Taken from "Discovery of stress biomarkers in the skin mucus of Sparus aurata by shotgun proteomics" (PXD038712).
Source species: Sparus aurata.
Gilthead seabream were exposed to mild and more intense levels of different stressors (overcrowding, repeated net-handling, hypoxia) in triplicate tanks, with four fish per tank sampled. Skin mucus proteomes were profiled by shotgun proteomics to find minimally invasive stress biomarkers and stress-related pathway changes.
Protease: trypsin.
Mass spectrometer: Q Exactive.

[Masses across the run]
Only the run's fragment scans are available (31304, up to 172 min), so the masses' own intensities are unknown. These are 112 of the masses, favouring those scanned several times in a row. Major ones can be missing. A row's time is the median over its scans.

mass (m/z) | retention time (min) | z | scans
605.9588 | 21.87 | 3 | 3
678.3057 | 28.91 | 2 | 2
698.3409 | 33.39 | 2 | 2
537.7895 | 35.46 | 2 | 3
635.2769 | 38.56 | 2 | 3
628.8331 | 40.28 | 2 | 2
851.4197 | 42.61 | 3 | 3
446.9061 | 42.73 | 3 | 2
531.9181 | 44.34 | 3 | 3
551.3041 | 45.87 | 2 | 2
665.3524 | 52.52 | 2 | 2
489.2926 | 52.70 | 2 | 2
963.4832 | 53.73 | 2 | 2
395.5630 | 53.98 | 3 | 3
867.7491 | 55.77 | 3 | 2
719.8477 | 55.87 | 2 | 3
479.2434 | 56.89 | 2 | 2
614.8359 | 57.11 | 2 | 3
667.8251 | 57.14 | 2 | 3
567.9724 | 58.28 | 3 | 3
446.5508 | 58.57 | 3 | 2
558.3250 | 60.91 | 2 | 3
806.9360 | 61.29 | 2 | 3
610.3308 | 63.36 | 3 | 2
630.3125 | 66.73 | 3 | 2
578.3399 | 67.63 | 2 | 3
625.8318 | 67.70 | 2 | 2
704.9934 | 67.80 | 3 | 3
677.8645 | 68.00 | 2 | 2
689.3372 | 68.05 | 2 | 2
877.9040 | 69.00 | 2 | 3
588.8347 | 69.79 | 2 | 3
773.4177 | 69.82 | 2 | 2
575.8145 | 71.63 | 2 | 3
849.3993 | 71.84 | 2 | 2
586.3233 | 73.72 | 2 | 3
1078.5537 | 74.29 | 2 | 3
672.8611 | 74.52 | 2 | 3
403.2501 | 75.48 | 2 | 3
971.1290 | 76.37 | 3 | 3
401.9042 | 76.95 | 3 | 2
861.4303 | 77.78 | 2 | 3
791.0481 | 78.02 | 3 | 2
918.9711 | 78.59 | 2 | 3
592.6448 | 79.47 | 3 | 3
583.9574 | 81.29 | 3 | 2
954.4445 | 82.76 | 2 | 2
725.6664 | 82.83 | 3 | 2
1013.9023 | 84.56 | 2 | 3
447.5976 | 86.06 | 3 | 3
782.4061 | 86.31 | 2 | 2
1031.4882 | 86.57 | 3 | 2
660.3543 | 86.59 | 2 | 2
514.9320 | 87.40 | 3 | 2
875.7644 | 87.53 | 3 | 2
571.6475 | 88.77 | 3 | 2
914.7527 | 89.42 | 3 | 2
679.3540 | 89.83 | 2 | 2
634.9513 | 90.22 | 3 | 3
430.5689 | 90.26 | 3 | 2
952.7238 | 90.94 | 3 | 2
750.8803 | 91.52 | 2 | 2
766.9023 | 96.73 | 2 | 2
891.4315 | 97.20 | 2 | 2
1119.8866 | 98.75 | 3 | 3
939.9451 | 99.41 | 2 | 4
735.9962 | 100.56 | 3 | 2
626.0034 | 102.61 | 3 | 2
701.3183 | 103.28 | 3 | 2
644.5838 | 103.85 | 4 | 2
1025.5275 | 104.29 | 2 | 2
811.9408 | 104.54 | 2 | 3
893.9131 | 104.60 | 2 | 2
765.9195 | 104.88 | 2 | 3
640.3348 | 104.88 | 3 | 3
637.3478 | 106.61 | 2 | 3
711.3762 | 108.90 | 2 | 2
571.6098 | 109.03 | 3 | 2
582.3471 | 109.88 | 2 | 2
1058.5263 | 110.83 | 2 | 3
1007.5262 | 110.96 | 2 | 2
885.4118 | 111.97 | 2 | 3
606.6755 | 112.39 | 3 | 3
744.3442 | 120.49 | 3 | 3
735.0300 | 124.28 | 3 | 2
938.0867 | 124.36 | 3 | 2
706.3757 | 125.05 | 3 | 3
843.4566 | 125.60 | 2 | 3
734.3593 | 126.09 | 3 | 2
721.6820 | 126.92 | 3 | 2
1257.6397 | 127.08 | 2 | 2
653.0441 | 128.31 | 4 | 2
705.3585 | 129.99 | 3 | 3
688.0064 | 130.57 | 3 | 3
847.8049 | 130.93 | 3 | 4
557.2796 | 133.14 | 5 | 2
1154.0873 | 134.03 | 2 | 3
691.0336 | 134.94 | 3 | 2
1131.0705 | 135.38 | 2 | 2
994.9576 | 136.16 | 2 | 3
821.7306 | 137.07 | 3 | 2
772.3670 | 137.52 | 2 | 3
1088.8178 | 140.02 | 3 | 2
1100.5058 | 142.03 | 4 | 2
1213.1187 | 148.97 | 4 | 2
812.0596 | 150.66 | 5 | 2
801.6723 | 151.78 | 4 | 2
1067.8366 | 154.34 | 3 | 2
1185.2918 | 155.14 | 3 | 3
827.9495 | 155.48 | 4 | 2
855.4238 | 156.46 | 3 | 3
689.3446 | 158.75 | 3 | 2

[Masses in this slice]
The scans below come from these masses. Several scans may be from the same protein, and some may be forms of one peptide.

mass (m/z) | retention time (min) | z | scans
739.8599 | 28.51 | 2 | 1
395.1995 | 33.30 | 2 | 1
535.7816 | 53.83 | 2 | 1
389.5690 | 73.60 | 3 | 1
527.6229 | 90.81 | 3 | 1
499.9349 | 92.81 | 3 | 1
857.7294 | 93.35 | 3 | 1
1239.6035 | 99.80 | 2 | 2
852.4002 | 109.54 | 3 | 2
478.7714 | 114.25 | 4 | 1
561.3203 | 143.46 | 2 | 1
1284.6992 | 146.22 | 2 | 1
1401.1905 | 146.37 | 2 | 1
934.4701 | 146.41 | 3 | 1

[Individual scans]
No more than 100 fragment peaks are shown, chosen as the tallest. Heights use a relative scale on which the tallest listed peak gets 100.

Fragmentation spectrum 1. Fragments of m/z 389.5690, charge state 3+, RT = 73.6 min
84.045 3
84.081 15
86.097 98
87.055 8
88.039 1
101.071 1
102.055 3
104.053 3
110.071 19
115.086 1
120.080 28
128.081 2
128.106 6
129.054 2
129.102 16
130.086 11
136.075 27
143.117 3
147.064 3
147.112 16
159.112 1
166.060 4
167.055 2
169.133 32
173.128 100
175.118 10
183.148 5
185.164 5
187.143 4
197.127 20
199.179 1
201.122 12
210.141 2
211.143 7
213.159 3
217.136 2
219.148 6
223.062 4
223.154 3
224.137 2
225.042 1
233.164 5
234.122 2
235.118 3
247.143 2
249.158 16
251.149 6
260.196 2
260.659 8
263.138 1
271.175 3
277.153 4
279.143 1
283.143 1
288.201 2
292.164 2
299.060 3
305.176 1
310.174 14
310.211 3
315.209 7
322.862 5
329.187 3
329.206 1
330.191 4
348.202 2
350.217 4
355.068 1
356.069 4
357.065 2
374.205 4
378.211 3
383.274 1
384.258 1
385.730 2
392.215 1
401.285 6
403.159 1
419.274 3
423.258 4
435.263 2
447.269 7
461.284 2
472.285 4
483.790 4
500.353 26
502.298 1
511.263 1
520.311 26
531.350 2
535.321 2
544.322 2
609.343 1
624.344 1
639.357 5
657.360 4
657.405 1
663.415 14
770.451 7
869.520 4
Match: SLPVIHPLYK (confidence 0.99)
Protein: Uncharacterized protein (LOC115573999, A0A671WVG5)
Identified fragments: 84.081 = Imm-K-NH3, 86.097 = Imm-L/I, 110.071 = Imm-H, 129.102 = y1-H2O, 130.086 = y1-NH3, 136.075 = Imm-Y, 147.112 = y1, 169.133 = internal PV-CO, 173.128 = a2, 183.148 = internal LP-CO, 185.164 = internal VI-CO, 197.127 = internal PV, 201.122 = b2, 211.143 = internal LP, 213.159 = internal VI, 223.154 = internal IH-CO, 235.118 = internal HP, 249.158 = internal LY-CO, 251.149 = internal IH, 260.659 = y4^2, 277.153 = internal LY, 292.164 = y2-H2O, 310.174 = y2, 310.211 = internal LPV, 322.862 = y8^3, 329.187 = y5^2, 348.202 = internal IHP, 350.217 = internal VIH, 374.205 = internal PLY, 385.730 = y6^2, 423.258 = y3, 435.263 = y7^2, 447.269 = internal PVIH, 461.284 = internal IHPL, 483.790 = y8^2, 502.298 = y4-H2O, 511.263 = internal HPLY, 520.311 = y4, 544.322 = internal PVIHP, 657.405 = internal PVIHPL, 770.451 = y6, 869.520 = y7

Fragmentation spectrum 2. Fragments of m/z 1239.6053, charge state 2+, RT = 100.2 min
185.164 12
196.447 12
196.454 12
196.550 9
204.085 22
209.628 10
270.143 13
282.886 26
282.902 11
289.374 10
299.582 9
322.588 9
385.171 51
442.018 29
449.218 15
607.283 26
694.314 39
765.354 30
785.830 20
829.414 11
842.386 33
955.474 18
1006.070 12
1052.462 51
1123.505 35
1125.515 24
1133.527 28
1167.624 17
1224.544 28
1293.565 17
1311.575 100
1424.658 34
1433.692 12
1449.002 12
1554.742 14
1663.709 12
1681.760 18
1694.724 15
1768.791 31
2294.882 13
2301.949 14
Match: unidentified

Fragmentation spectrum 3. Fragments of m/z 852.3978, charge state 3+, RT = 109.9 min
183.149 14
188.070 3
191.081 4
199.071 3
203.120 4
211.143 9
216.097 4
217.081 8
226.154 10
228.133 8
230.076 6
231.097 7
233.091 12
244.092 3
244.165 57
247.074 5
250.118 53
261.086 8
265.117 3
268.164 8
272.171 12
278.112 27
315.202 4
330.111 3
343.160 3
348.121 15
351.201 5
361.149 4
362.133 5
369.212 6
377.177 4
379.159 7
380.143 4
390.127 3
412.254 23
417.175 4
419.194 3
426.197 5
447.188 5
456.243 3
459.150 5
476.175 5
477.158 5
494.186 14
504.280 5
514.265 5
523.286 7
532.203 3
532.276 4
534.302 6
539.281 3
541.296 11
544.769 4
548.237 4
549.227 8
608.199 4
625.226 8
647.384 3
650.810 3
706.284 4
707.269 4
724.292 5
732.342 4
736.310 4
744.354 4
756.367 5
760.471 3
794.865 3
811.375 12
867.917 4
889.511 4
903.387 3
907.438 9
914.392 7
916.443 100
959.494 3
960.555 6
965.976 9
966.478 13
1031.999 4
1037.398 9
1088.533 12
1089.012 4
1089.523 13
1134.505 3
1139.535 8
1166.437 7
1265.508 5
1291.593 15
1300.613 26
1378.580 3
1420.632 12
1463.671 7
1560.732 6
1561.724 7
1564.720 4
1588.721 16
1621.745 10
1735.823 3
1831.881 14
Match: NYTDMVPLGTYPDERFDEPAPK (confidence 0.99)
Protein: Uncharacterized protein (LOC115573999, A0A671WVG5)
Identified fragments: 183.149 = internal PL-CO, 199.071 = internal TD-H2O, 211.143 = internal PL, 217.081 = internal TD, 226.154 = y2-H2O, 244.165 = y2, 247.074 = internal DM, 250.118 = a2, 261.086 = b2-NH3, 265.117 = internal YT, 268.164 = internal PLG, 278.112 = b2, 315.202 = y3, 330.111 = internal TDM-H2O, 348.121 = internal TDM, 361.149 = b3-H2O, 362.133 = b3-NH3, 369.212 = internal PLGT, 379.159 = b3, 380.143 = internal YTD, 412.254 = y4, 419.194 = internal GTYP, 447.188 = internal TDMV, 476.175 = b4-H2O, 477.158 = b4-NH3, 494.186 = b4, 523.286 = y5-H2O, 532.276 = internal PLGTY, 541.296 = y5, 544.769 = y9^2, 608.199 = b5-NH3, 625.226 = b5, 650.810 = y11^2, 706.284 = b6-H2O, 707.269 = b6-NH3, 724.292 = b6, 732.342 = y12^2, 811.375 = y14^2, 867.917 = y15^2, 907.438 = y16-H2O^2, 916.443 = y16^2, 959.494 = y8, 965.976 = y17^2, 966.478 = y17^2 13C, 1088.533 = y9, 1089.012 = y19^2, 1139.535 = y20^2, 1300.613 = y11, 1463.671 = y12, 1564.720 = y13, 1621.745 = y14, 1831.881 = y16

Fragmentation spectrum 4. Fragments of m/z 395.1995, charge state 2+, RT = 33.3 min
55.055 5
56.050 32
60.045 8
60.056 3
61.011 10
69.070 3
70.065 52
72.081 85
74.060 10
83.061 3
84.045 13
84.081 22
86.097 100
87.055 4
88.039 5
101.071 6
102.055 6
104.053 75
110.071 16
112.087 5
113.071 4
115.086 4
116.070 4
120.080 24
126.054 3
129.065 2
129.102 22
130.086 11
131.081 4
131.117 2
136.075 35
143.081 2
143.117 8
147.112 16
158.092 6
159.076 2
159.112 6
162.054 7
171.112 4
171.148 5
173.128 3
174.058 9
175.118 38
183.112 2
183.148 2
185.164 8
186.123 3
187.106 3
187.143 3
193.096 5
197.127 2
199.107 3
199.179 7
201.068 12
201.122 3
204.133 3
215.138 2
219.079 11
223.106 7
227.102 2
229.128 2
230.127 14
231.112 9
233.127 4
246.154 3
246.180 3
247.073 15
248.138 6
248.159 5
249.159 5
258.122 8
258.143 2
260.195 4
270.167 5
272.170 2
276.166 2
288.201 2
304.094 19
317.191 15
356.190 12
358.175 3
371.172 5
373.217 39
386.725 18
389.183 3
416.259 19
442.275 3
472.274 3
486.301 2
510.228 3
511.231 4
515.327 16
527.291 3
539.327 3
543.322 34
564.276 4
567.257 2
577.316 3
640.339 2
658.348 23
Match: MDGLPTR (confidence 0.99)
Protein: Uncharacterized protein (LOC115573999, A0A671WVG5)
Identified fragments: 70.065 = Imm-P, 74.060 = Imm-T, 86.097 = Imm-L/I, 88.039 = Imm-D, 104.053 = Imm-M, 112.087 = Imm-R-NH3, 158.092 = y1-NH3, 175.118 = y1, 219.079 = a2, 247.073 = b2, 276.166 = y2, 304.094 = b3, 356.190 = y3-NH3, 373.217 = y3, 486.301 = y4, 543.322 = y5, 640.339 = y6-H2O, 658.348 = y6

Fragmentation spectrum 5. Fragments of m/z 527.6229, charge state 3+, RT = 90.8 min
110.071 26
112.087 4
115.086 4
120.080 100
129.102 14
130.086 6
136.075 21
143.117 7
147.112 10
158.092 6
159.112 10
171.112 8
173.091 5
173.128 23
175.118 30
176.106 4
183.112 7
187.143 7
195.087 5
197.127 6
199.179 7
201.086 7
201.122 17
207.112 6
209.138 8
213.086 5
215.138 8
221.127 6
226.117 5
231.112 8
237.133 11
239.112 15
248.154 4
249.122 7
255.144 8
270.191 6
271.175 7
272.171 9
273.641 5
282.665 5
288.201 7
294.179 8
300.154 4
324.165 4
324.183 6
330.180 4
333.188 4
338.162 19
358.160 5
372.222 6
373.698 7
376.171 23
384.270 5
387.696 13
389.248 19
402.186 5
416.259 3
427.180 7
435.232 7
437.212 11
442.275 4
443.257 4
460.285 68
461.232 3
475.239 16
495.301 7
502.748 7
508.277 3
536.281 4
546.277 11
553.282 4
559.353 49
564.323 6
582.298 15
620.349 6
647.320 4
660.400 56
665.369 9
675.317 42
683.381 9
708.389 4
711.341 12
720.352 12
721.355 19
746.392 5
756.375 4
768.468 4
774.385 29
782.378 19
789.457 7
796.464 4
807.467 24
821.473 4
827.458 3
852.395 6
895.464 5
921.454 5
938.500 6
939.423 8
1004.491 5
Match: THHVAEVFTVATLR (confidence 0.99)
Protein: Uncharacterized protein (LOC115573999, A0A671WVG5)
Identified fragments: 110.071 = Imm-H, 112.087 = Imm-R-NH3, 120.080 = Imm-F, 143.117 = internal VA-CO, 158.092 = y1-NH3, 171.112 = internal VA, 173.091 = internal AT, 173.128 = internal TV-CO, 175.118 = y1, 183.112 = internal TV-H2O, 187.143 = internal TL-CO, 197.127 = internal TL-H2O, 201.086 = internal AE, 201.122 = internal TV, 209.138 = internal HV-CO, 215.138 = internal TL, 221.127 = internal FT-CO, 231.112 = internal FT-H2O, 237.133 = internal HV, 239.112 = b2, 249.122 = internal FT, 270.191 = y2-H2O, 271.175 = y2-NH3, 273.641 = b5^2, 288.201 = y2, 300.154 = internal VAE, 338.162 = b6^2, 358.160 = b3-H2O, 372.222 = y3-NH3, 376.171 = b3, 387.696 = b7^2, 389.248 = y3, 437.212 = internal HVAE, 442.275 = y4-H2O, 443.257 = y4-NH3, 460.285 = y4, 461.232 = b8^2, 475.239 = b4, 502.748 = b9-H2O^2, 546.277 = b5, 559.353 = y5, 647.320 = a6, 660.400 = y6, 675.317 = b6, 746.392 = a7, 756.375 = b7-H2O, 774.385 = b7, 789.457 = y7-H2O, 807.467 = y7, 921.454 = b8, 1004.491 = b9-H2O

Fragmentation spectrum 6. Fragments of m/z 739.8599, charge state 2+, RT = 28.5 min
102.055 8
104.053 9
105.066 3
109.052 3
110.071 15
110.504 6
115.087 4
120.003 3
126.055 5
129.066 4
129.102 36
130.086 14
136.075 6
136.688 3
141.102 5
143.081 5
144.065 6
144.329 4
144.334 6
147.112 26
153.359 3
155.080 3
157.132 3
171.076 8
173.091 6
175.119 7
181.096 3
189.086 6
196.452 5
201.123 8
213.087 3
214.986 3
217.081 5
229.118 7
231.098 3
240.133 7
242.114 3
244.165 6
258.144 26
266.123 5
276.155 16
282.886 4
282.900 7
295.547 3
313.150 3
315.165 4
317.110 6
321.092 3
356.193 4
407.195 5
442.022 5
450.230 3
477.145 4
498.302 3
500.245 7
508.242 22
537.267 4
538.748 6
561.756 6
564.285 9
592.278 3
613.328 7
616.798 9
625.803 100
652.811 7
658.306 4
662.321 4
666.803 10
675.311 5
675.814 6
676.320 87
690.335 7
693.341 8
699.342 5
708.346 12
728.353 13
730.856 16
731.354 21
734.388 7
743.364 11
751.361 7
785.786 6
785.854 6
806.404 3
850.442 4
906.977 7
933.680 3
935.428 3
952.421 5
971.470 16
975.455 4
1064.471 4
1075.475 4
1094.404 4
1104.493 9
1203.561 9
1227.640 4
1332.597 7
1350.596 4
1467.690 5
Match: LDLRDDKDTMEK (confidence 0.99)
Protein: small monomeric GTPase (RAC1, A0A671XWJ7)
Identified fragments: 102.055 = Imm-E, 104.053 = Imm-M, 129.102 = y1-H2O, 130.086 = y1-NH3, 147.112 = y1, 189.086 = internal DT-CO, 201.123 = a2, 217.081 = internal DT, 229.118 = b2, 258.144 = y2-H2O, 276.155 = y2, 407.195 = y3, 498.302 = b4, 500.245 = internal DLRD, 508.242 = y4, 613.328 = b5, 616.798 = y10-H2O^2, 625.803 = y10^2, 666.803 = b11^2, 728.353 = b6, 730.856 = precursor-H2O^2, 731.354 = precursor-H2O^2 13C, 751.361 = y6, 971.470 = b8, 1203.561 = b10, 1332.597 = b11

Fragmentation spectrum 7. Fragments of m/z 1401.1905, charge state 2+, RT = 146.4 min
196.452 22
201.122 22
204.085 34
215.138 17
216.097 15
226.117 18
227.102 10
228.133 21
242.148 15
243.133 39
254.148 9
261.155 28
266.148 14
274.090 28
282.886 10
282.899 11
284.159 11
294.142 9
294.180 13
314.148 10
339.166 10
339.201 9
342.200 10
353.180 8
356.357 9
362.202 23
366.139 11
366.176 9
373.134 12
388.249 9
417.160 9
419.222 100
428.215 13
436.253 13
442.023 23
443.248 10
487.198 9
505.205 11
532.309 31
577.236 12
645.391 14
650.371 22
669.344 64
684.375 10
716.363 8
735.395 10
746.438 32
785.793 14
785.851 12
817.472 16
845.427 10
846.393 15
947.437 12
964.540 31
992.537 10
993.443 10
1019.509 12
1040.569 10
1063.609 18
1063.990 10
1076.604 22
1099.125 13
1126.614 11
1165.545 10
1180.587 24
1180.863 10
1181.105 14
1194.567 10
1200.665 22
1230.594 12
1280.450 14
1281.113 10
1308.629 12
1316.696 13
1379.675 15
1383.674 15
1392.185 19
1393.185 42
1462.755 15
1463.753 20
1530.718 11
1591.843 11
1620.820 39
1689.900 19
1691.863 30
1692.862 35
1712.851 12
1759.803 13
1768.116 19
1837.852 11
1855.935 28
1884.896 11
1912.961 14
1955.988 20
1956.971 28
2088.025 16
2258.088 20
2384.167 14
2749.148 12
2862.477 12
Match: LEVTTGNMTYAGTFDHVFATLIGTGGK (confidence 0.99)
Protein: Uncharacterized protein (LOC115573999, A0A671WVG5)
Identified fragments: 215.138 = a2, 216.097 = internal GTG, 243.133 = b2, 261.155 = y3, 342.200 = b3, 362.202 = y4, 419.222 = y5, 443.248 = b4, 532.309 = y6, 645.391 = y7, 746.438 = y8, 817.472 = y9, 846.393 = b8, 947.437 = b9, 964.540 = y10, 1063.609 = y11, 1200.665 = y12, 1230.594 = y24^2, 1392.185 = precursor-H2O^2, 1462.755 = y14, 1463.753 = y14 13C, 1620.820 = y16, 1691.863 = y17, 1692.862 = y17 13C, 1837.852 = b17, 1955.988 = y19, 2258.088 = y22

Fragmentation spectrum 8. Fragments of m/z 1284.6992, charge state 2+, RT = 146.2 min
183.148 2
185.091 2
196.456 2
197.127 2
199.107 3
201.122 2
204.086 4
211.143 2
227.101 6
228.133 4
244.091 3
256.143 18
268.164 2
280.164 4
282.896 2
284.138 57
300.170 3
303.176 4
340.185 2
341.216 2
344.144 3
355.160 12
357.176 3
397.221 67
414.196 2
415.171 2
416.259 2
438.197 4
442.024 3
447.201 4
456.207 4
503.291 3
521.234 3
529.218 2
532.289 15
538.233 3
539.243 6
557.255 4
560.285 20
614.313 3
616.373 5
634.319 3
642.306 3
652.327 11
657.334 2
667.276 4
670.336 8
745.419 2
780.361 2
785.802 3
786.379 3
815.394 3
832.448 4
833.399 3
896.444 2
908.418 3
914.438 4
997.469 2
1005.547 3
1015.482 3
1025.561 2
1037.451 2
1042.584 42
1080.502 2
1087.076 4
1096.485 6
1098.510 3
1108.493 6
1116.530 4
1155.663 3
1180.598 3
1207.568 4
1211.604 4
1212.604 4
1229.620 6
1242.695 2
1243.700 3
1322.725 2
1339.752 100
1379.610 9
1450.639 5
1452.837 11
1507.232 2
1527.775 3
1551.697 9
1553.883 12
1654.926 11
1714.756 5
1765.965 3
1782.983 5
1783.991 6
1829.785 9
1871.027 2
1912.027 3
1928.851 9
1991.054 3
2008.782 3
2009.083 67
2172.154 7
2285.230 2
Match: PWLYPEQTTLPSIPLSELSIQR (confidence 0.90)
Protein: START domain-containing protein 10 (STARD10, A0A671VT45)
Identified fragments: 183.148 = internal LP-CO, 185.091 = internal PS, 199.107 = internal PE-CO, 201.122 = internal SI, 211.143 = internal LP, 227.101 = internal PE, 256.143 = a2, 284.138 = b2, 300.170 = internal WL, 303.176 = y2, 355.160 = internal PEQ, 397.221 = b3, 416.259 = y3, 456.207 = internal PEQT, 503.291 = y4, 532.289 = a4, 557.255 = internal PEQTT, 560.285 = b4, 616.373 = y5, 657.334 = b5, 670.336 = internal PEQTTL, 745.419 = y6, 786.379 = b6, 832.448 = y7, 914.438 = b7, 997.469 = b8-H2O, 1015.482 = b8, 1025.561 = y9-NH3, 1042.584 = y9, 1098.510 = b9-H2O, 1116.530 = b9, 1155.663 = y10, 1211.604 = b10-H2O, 1212.604 = b10-H2O 13C, 1229.620 = b10, 1242.695 = y11, 1243.700 = y11 13C, 1322.725 = y12-NH3, 1339.752 = y12, 1452.837 = y13, 1553.883 = y14, 1654.926 = y15, 1765.965 = y16-NH3, 1782.983 = y16, 1783.991 = y16 13C, 1912.027 = y17, 1991.054 = y18-H2O, 2009.083 = y18, 2172.154 = y19, 2285.230 = y20

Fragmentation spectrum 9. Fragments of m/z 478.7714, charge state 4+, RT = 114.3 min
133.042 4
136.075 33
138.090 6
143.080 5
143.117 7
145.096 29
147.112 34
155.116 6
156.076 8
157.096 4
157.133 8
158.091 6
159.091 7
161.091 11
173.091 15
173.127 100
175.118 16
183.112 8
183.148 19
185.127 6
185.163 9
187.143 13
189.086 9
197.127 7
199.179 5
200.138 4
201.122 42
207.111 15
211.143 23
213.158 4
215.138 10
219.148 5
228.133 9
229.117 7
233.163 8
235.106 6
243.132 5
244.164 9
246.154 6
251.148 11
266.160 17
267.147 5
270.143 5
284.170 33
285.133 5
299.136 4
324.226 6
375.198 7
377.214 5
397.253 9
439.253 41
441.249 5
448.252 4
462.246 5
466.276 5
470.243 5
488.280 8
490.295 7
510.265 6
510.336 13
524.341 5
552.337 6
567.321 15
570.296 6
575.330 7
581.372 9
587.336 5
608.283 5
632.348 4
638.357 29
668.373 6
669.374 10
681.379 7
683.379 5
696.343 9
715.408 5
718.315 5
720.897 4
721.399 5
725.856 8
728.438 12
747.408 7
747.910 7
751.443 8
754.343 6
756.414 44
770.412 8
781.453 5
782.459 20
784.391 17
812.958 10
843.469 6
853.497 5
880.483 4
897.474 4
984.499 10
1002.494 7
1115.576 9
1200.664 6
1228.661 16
Match: VTSIADRLNVDFALIHK (confidence 0.99)
Protein: ribose-phosphate diphosphokinase (LOC115577330, A0A671XCG2)
Identified fragments: 147.112 = y1, 173.127 = a2, 183.112 = b2-H2O, 201.122 = b2, 266.160 = y2-H2O, 267.147 = y2-NH3, 270.143 = b3-H2O, 284.170 = y2, 397.253 = y3, 510.336 = y4, 581.372 = y5, 720.897 = y12^2, 721.399 = y12^2 13C, 728.438 = y6, 747.408 = y13-H2O^2, 747.910 = y13-H2O^2 13C, 756.414 = y13^2, 812.958 = y14^2, 843.469 = y7

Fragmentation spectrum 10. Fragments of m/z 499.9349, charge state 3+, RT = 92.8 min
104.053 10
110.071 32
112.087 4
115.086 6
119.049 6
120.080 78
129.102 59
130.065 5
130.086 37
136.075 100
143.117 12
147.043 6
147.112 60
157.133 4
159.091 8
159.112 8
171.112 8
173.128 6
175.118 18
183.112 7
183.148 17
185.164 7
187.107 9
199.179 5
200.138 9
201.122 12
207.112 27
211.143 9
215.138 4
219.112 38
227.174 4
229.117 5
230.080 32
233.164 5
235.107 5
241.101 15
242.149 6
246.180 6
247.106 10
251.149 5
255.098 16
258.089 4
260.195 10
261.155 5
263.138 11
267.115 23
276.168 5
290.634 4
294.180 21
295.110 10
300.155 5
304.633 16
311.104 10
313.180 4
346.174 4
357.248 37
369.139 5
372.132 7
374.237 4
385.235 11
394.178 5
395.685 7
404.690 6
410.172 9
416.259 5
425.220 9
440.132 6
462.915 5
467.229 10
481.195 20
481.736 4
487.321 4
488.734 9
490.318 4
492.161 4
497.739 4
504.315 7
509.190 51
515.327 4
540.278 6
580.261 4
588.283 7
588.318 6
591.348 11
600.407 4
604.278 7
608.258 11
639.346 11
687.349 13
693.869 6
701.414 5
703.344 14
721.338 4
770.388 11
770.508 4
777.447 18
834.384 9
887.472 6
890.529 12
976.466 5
Match: no peptide assigned
Several fragments fit a peptide of similar m/z: YM(+15.99)VYMFK, 2+, precursor 499.23. Ions: 147.112 = y1, 294.180 = y2, 311.104 = b2, 410.172 = b3, 425.220 = y3, 588.283 = y4, 687.349 = y5, 834.384 = y6

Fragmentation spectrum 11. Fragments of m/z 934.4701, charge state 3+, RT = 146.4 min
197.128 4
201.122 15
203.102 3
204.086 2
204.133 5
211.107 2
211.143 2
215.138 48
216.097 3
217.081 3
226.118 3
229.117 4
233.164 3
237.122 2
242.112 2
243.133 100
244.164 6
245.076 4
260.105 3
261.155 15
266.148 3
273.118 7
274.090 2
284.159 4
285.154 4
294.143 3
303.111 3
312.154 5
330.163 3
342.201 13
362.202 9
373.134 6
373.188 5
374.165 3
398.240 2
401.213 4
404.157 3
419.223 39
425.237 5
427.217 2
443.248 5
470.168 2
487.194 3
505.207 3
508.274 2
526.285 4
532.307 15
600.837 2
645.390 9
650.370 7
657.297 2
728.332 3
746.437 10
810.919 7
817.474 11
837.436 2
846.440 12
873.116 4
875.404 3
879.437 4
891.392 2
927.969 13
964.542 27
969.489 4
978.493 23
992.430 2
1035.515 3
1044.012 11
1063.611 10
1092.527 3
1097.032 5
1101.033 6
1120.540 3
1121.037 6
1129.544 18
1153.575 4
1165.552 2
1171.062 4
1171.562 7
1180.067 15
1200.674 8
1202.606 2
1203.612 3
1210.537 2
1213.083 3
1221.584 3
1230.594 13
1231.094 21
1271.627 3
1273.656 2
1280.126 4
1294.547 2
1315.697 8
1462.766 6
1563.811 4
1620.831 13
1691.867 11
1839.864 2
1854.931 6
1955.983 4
The same neutral mass as scan 7, at another charge and at about the same time. Shared peaks include that scan's y10, y11, y12, y14, y16, y17, y19 and y24^2.
Match: LEVTTGNMTYAGTFDHVFATLIGTGGK (confidence 0.90)
Protein: Uncharacterized protein (LOC115573999, A0A671WVG5)
Identified fragments: 201.122 = internal VT, 203.102 = internal TT, 204.133 = y2, 211.107 = internal EV-H2O, 215.138 = a2, 216.097 = internal GTG, 229.117 = internal EV, 243.133 = b2, 261.155 = y3, 273.118 = internal TGN, 303.111 = internal GNM, 312.154 = internal EVT-H2O, 330.163 = internal EVT, 342.201 = b3, 362.202 = y4, 374.165 = internal TTGN, 401.213 = y5-H2O, 404.157 = internal TGNM, 419.223 = y5, 425.237 = b4-H2O, 443.248 = b4, 526.285 = b5-H2O, 532.307 = y6, 600.837 = y12^2, 645.390 = y7, 746.437 = y8, 810.919 = y16^2, 817.474 = y9, 837.436 = y17-H2O^2, 846.440 = y17^2, 927.969 = y18^2, 964.542 = y10, 969.489 = y19-H2O^2, 978.493 = y19^2, 1044.012 = y20^2, 1063.611 = y11, 1092.527 = y21-NH3^2, 1101.033 = y21^2, 1120.540 = y22-H2O^2, 1121.037 = y22-NH3^2, 1129.544 = y22^2, 1171.062 = y23-H2O^2, 1171.562 = y23-NH3^2, 1180.067 = y23^2, 1200.674 = y12, 1221.584 = y24-H2O^2, 1230.594 = y24^2, 1231.094 = y24^2 13C, 1280.126 = y25^2, 1315.697 = y13, 1462.766 = y14, 1563.811 = y15, 1620.831 = y16, 1691.867 = y17, 1854.931 = y18, 1955.983 = y19

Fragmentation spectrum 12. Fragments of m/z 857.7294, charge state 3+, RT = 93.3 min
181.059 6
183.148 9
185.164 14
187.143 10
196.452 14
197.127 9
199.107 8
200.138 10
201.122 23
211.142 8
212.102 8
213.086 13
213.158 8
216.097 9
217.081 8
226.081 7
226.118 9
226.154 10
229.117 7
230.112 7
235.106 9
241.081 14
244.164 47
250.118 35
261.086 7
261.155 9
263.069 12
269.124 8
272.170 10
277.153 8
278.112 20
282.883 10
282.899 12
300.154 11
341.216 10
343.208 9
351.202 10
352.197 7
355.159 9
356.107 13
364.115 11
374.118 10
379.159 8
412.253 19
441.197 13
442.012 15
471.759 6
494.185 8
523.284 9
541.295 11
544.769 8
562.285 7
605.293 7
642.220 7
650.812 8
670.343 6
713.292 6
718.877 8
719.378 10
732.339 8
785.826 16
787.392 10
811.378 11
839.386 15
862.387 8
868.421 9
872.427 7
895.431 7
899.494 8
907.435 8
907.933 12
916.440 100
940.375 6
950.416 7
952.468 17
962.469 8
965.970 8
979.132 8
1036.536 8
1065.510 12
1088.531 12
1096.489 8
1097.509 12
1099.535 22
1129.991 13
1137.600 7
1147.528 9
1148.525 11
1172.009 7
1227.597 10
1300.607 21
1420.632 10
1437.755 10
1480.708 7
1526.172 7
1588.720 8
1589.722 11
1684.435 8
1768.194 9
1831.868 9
Relative to scan 3, this peptide measures about 15.99 Da heavier. Recurring here: scan 3's y9^2, y11, y11^2, y12^2, y14^2, y16, y16^2 and y17^2. Moved by the same mass, divided by the ion's charge: scan 3's y20^2 to 1147.528.
Match: NYTDM(+15.99)VPLGTYPDERFDEPAPK (confidence 0.99)
Protein: Uncharacterized protein (LOC115573999, A0A671WVG5)
Identified fragments: 226.154 = y2-H2O, 244.164 = y2, 250.118 = a2, 261.086 = b2-NH3, 278.112 = b2, 364.115 = internal TDM(+15.99), 379.159 = b3, 412.253 = y4, 494.185 = b4, 523.284 = y5-H2O, 541.295 = y5, 544.769 = y9^2, 650.812 = y11^2, 732.339 = y12^2, 811.378 = y14^2, 907.435 = y16-H2O^2, 907.933 = y16-NH3^2, 916.440 = y16^2, 950.416 = b8, 965.970 = y17^2, 1088.531 = y9, 1147.528 = y20^2, 1300.607 = y11, 1831.868 = y16

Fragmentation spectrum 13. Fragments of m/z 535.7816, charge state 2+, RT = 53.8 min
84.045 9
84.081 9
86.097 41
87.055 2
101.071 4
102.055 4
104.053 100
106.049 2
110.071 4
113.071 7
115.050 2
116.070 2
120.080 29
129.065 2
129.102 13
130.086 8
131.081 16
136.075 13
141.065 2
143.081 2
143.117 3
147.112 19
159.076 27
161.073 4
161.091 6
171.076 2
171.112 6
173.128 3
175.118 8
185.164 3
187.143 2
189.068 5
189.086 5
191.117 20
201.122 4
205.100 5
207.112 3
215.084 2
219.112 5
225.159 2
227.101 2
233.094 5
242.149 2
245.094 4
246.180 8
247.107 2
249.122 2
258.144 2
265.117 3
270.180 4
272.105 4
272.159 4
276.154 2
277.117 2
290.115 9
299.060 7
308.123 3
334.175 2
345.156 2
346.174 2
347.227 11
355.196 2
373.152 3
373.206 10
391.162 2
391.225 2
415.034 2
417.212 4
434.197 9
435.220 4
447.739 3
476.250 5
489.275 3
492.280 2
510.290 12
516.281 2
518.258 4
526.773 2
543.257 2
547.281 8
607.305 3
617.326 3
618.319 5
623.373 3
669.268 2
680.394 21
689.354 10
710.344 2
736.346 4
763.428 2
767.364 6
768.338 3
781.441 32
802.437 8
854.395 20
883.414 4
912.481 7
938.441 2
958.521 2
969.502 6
Match: TGMTGIYTVK (confidence 0.99)
Protein: Uncharacterized protein (LOC115573999, A0A671WVG5)
Identified fragments: 84.081 = Imm-K-NH3, 86.097 = Imm-L/I, 104.053 = Imm-M, 129.102 = y1-H2O, 130.086 = y1-NH3, 131.081 = a2, 136.075 = Imm-Y, 141.065 = b2-H2O, 143.117 = internal GI-CO, 147.112 = y1, 159.076 = b2, 161.073 = internal GM-CO, 171.112 = internal GI, 173.128 = internal TV-CO, 189.068 = internal GM, 201.122 = internal TV, 205.100 = internal MT-CO, 215.084 = internal MT-H2O, 233.094 = internal MT, 246.180 = y2, 247.107 = internal YT-H2O, 265.117 = internal YT, 272.105 = b3-H2O, 272.159 = internal TGI, 290.115 = b3, 334.175 = internal GIY, 347.227 = y3, 373.152 = b4-H2O, 391.162 = b4, 391.225 = y7^2, 435.220 = internal TGIY, 447.739 = y8-H2O^2, 476.250 = y9-H2O^2, 492.280 = y4-H2O, 510.290 = y4, 526.773 = precursor-H2O^2, 543.257 = b6-H2O, 623.373 = y5, 680.394 = y6, 763.428 = y7-H2O, 781.441 = y7, 912.481 = y8, 969.502 = y9

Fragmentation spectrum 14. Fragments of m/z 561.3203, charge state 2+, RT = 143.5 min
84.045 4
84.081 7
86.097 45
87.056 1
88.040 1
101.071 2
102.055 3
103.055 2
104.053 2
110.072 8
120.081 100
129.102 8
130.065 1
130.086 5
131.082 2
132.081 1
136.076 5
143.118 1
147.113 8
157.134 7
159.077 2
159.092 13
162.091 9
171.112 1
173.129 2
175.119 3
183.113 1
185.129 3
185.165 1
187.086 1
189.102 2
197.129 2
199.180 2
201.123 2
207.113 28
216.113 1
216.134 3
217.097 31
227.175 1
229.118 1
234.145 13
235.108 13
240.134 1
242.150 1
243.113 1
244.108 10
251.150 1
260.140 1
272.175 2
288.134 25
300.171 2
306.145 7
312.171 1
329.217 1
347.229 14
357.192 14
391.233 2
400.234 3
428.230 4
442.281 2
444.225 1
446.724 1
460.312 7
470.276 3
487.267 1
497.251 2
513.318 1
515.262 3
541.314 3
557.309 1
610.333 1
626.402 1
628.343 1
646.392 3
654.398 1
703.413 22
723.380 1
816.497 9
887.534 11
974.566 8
Match: FSALGWILSK (confidence 0.99)
Protein: Uncharacterized protein (LOC115573999, A0A671WVG5)
Identified fragments: 84.081 = Imm-K-NH3, 86.097 = Imm-L/I, 120.081 = Imm-F, 129.102 = y1-H2O, 130.086 = y1-NH3, 131.082 = internal SA-CO, 143.118 = internal LG-CO, 147.113 = y1, 157.134 = internal AL-CO, 159.077 = internal SA, 159.092 = Imm-W, 171.112 = internal LG, 173.129 = internal LS-CO, 183.113 = internal LS-H2O, 185.129 = internal AL, 199.180 = internal IL-CO, 201.123 = internal LS, 207.113 = a2, 216.113 = internal GW-CO, 216.134 = y2-H2O, 217.097 = b2-H2O, 227.175 = internal IL, 234.145 = y2, 235.108 = b2, 242.150 = internal ALG, 244.108 = internal GW, 272.175 = internal WI-CO, 288.134 = b3-H2O, 300.171 = internal WI, 306.145 = b3, 329.217 = y3-H2O, 347.229 = y3, 357.192 = internal LGW, 428.230 = internal ALGW, 460.312 = y4, 470.276 = internal LGWI, 646.392 = y5, 703.413 = y6, 816.497 = y7, 887.534 = y8, 974.566 = y9

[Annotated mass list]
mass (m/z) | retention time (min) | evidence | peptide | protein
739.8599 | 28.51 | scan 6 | LDLRDDKDTMEK | RAC1
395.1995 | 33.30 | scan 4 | MDGLPTR | Uncharacterized protein (A0A671WVG5)
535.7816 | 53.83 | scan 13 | TGMTGIYTVK | Uncharacterized protein (A0A671WVG5)
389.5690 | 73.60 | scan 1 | SLPVIHPLYK | Uncharacterized protein (A0A671WVG5)
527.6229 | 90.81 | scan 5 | THHVAEVFTVATLR | Uncharacterized protein (A0A671WVG5)
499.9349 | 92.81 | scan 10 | unlabelled | -
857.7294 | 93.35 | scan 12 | NYTDM(+15.99)VPLGTYPDERFDEPAPK | Uncharacterized protein (A0A671WVG5)
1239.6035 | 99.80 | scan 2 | unlabelled | -
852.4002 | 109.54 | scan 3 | NYTDMVPLGTYPDERFDEPAPK | Uncharacterized protein (A0A671WVG5)
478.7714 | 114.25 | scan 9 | VTSIADRLNVDFALIHK | ribose-phosphate diphosphokinase (A0A671XCG2)
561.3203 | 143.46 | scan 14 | FSALGWILSK | Uncharacterized protein (A0A671WVG5)
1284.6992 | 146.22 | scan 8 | PWLYPEQTTLPSIPLSELSIQR | STARD10
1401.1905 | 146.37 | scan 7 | LEVTTGNMTYAGTFDHVFATLIGTGGK | Uncharacterized protein (A0A671WVG5)
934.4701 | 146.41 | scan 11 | LEVTTGNMTYAGTFDHVFATLIGTGGK | Uncharacterized protein (A0A671WVG5)

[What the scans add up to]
- Scans 1, 3, 4, 5, 7, 11, 12, 13 and 14: 7 peptides of Uncharacterized protein (LOC115573999, A0A671WVG5). These scans cover residues 62-88, 103-112, 317-323, 398-421 and 622-653 of its 695 residues.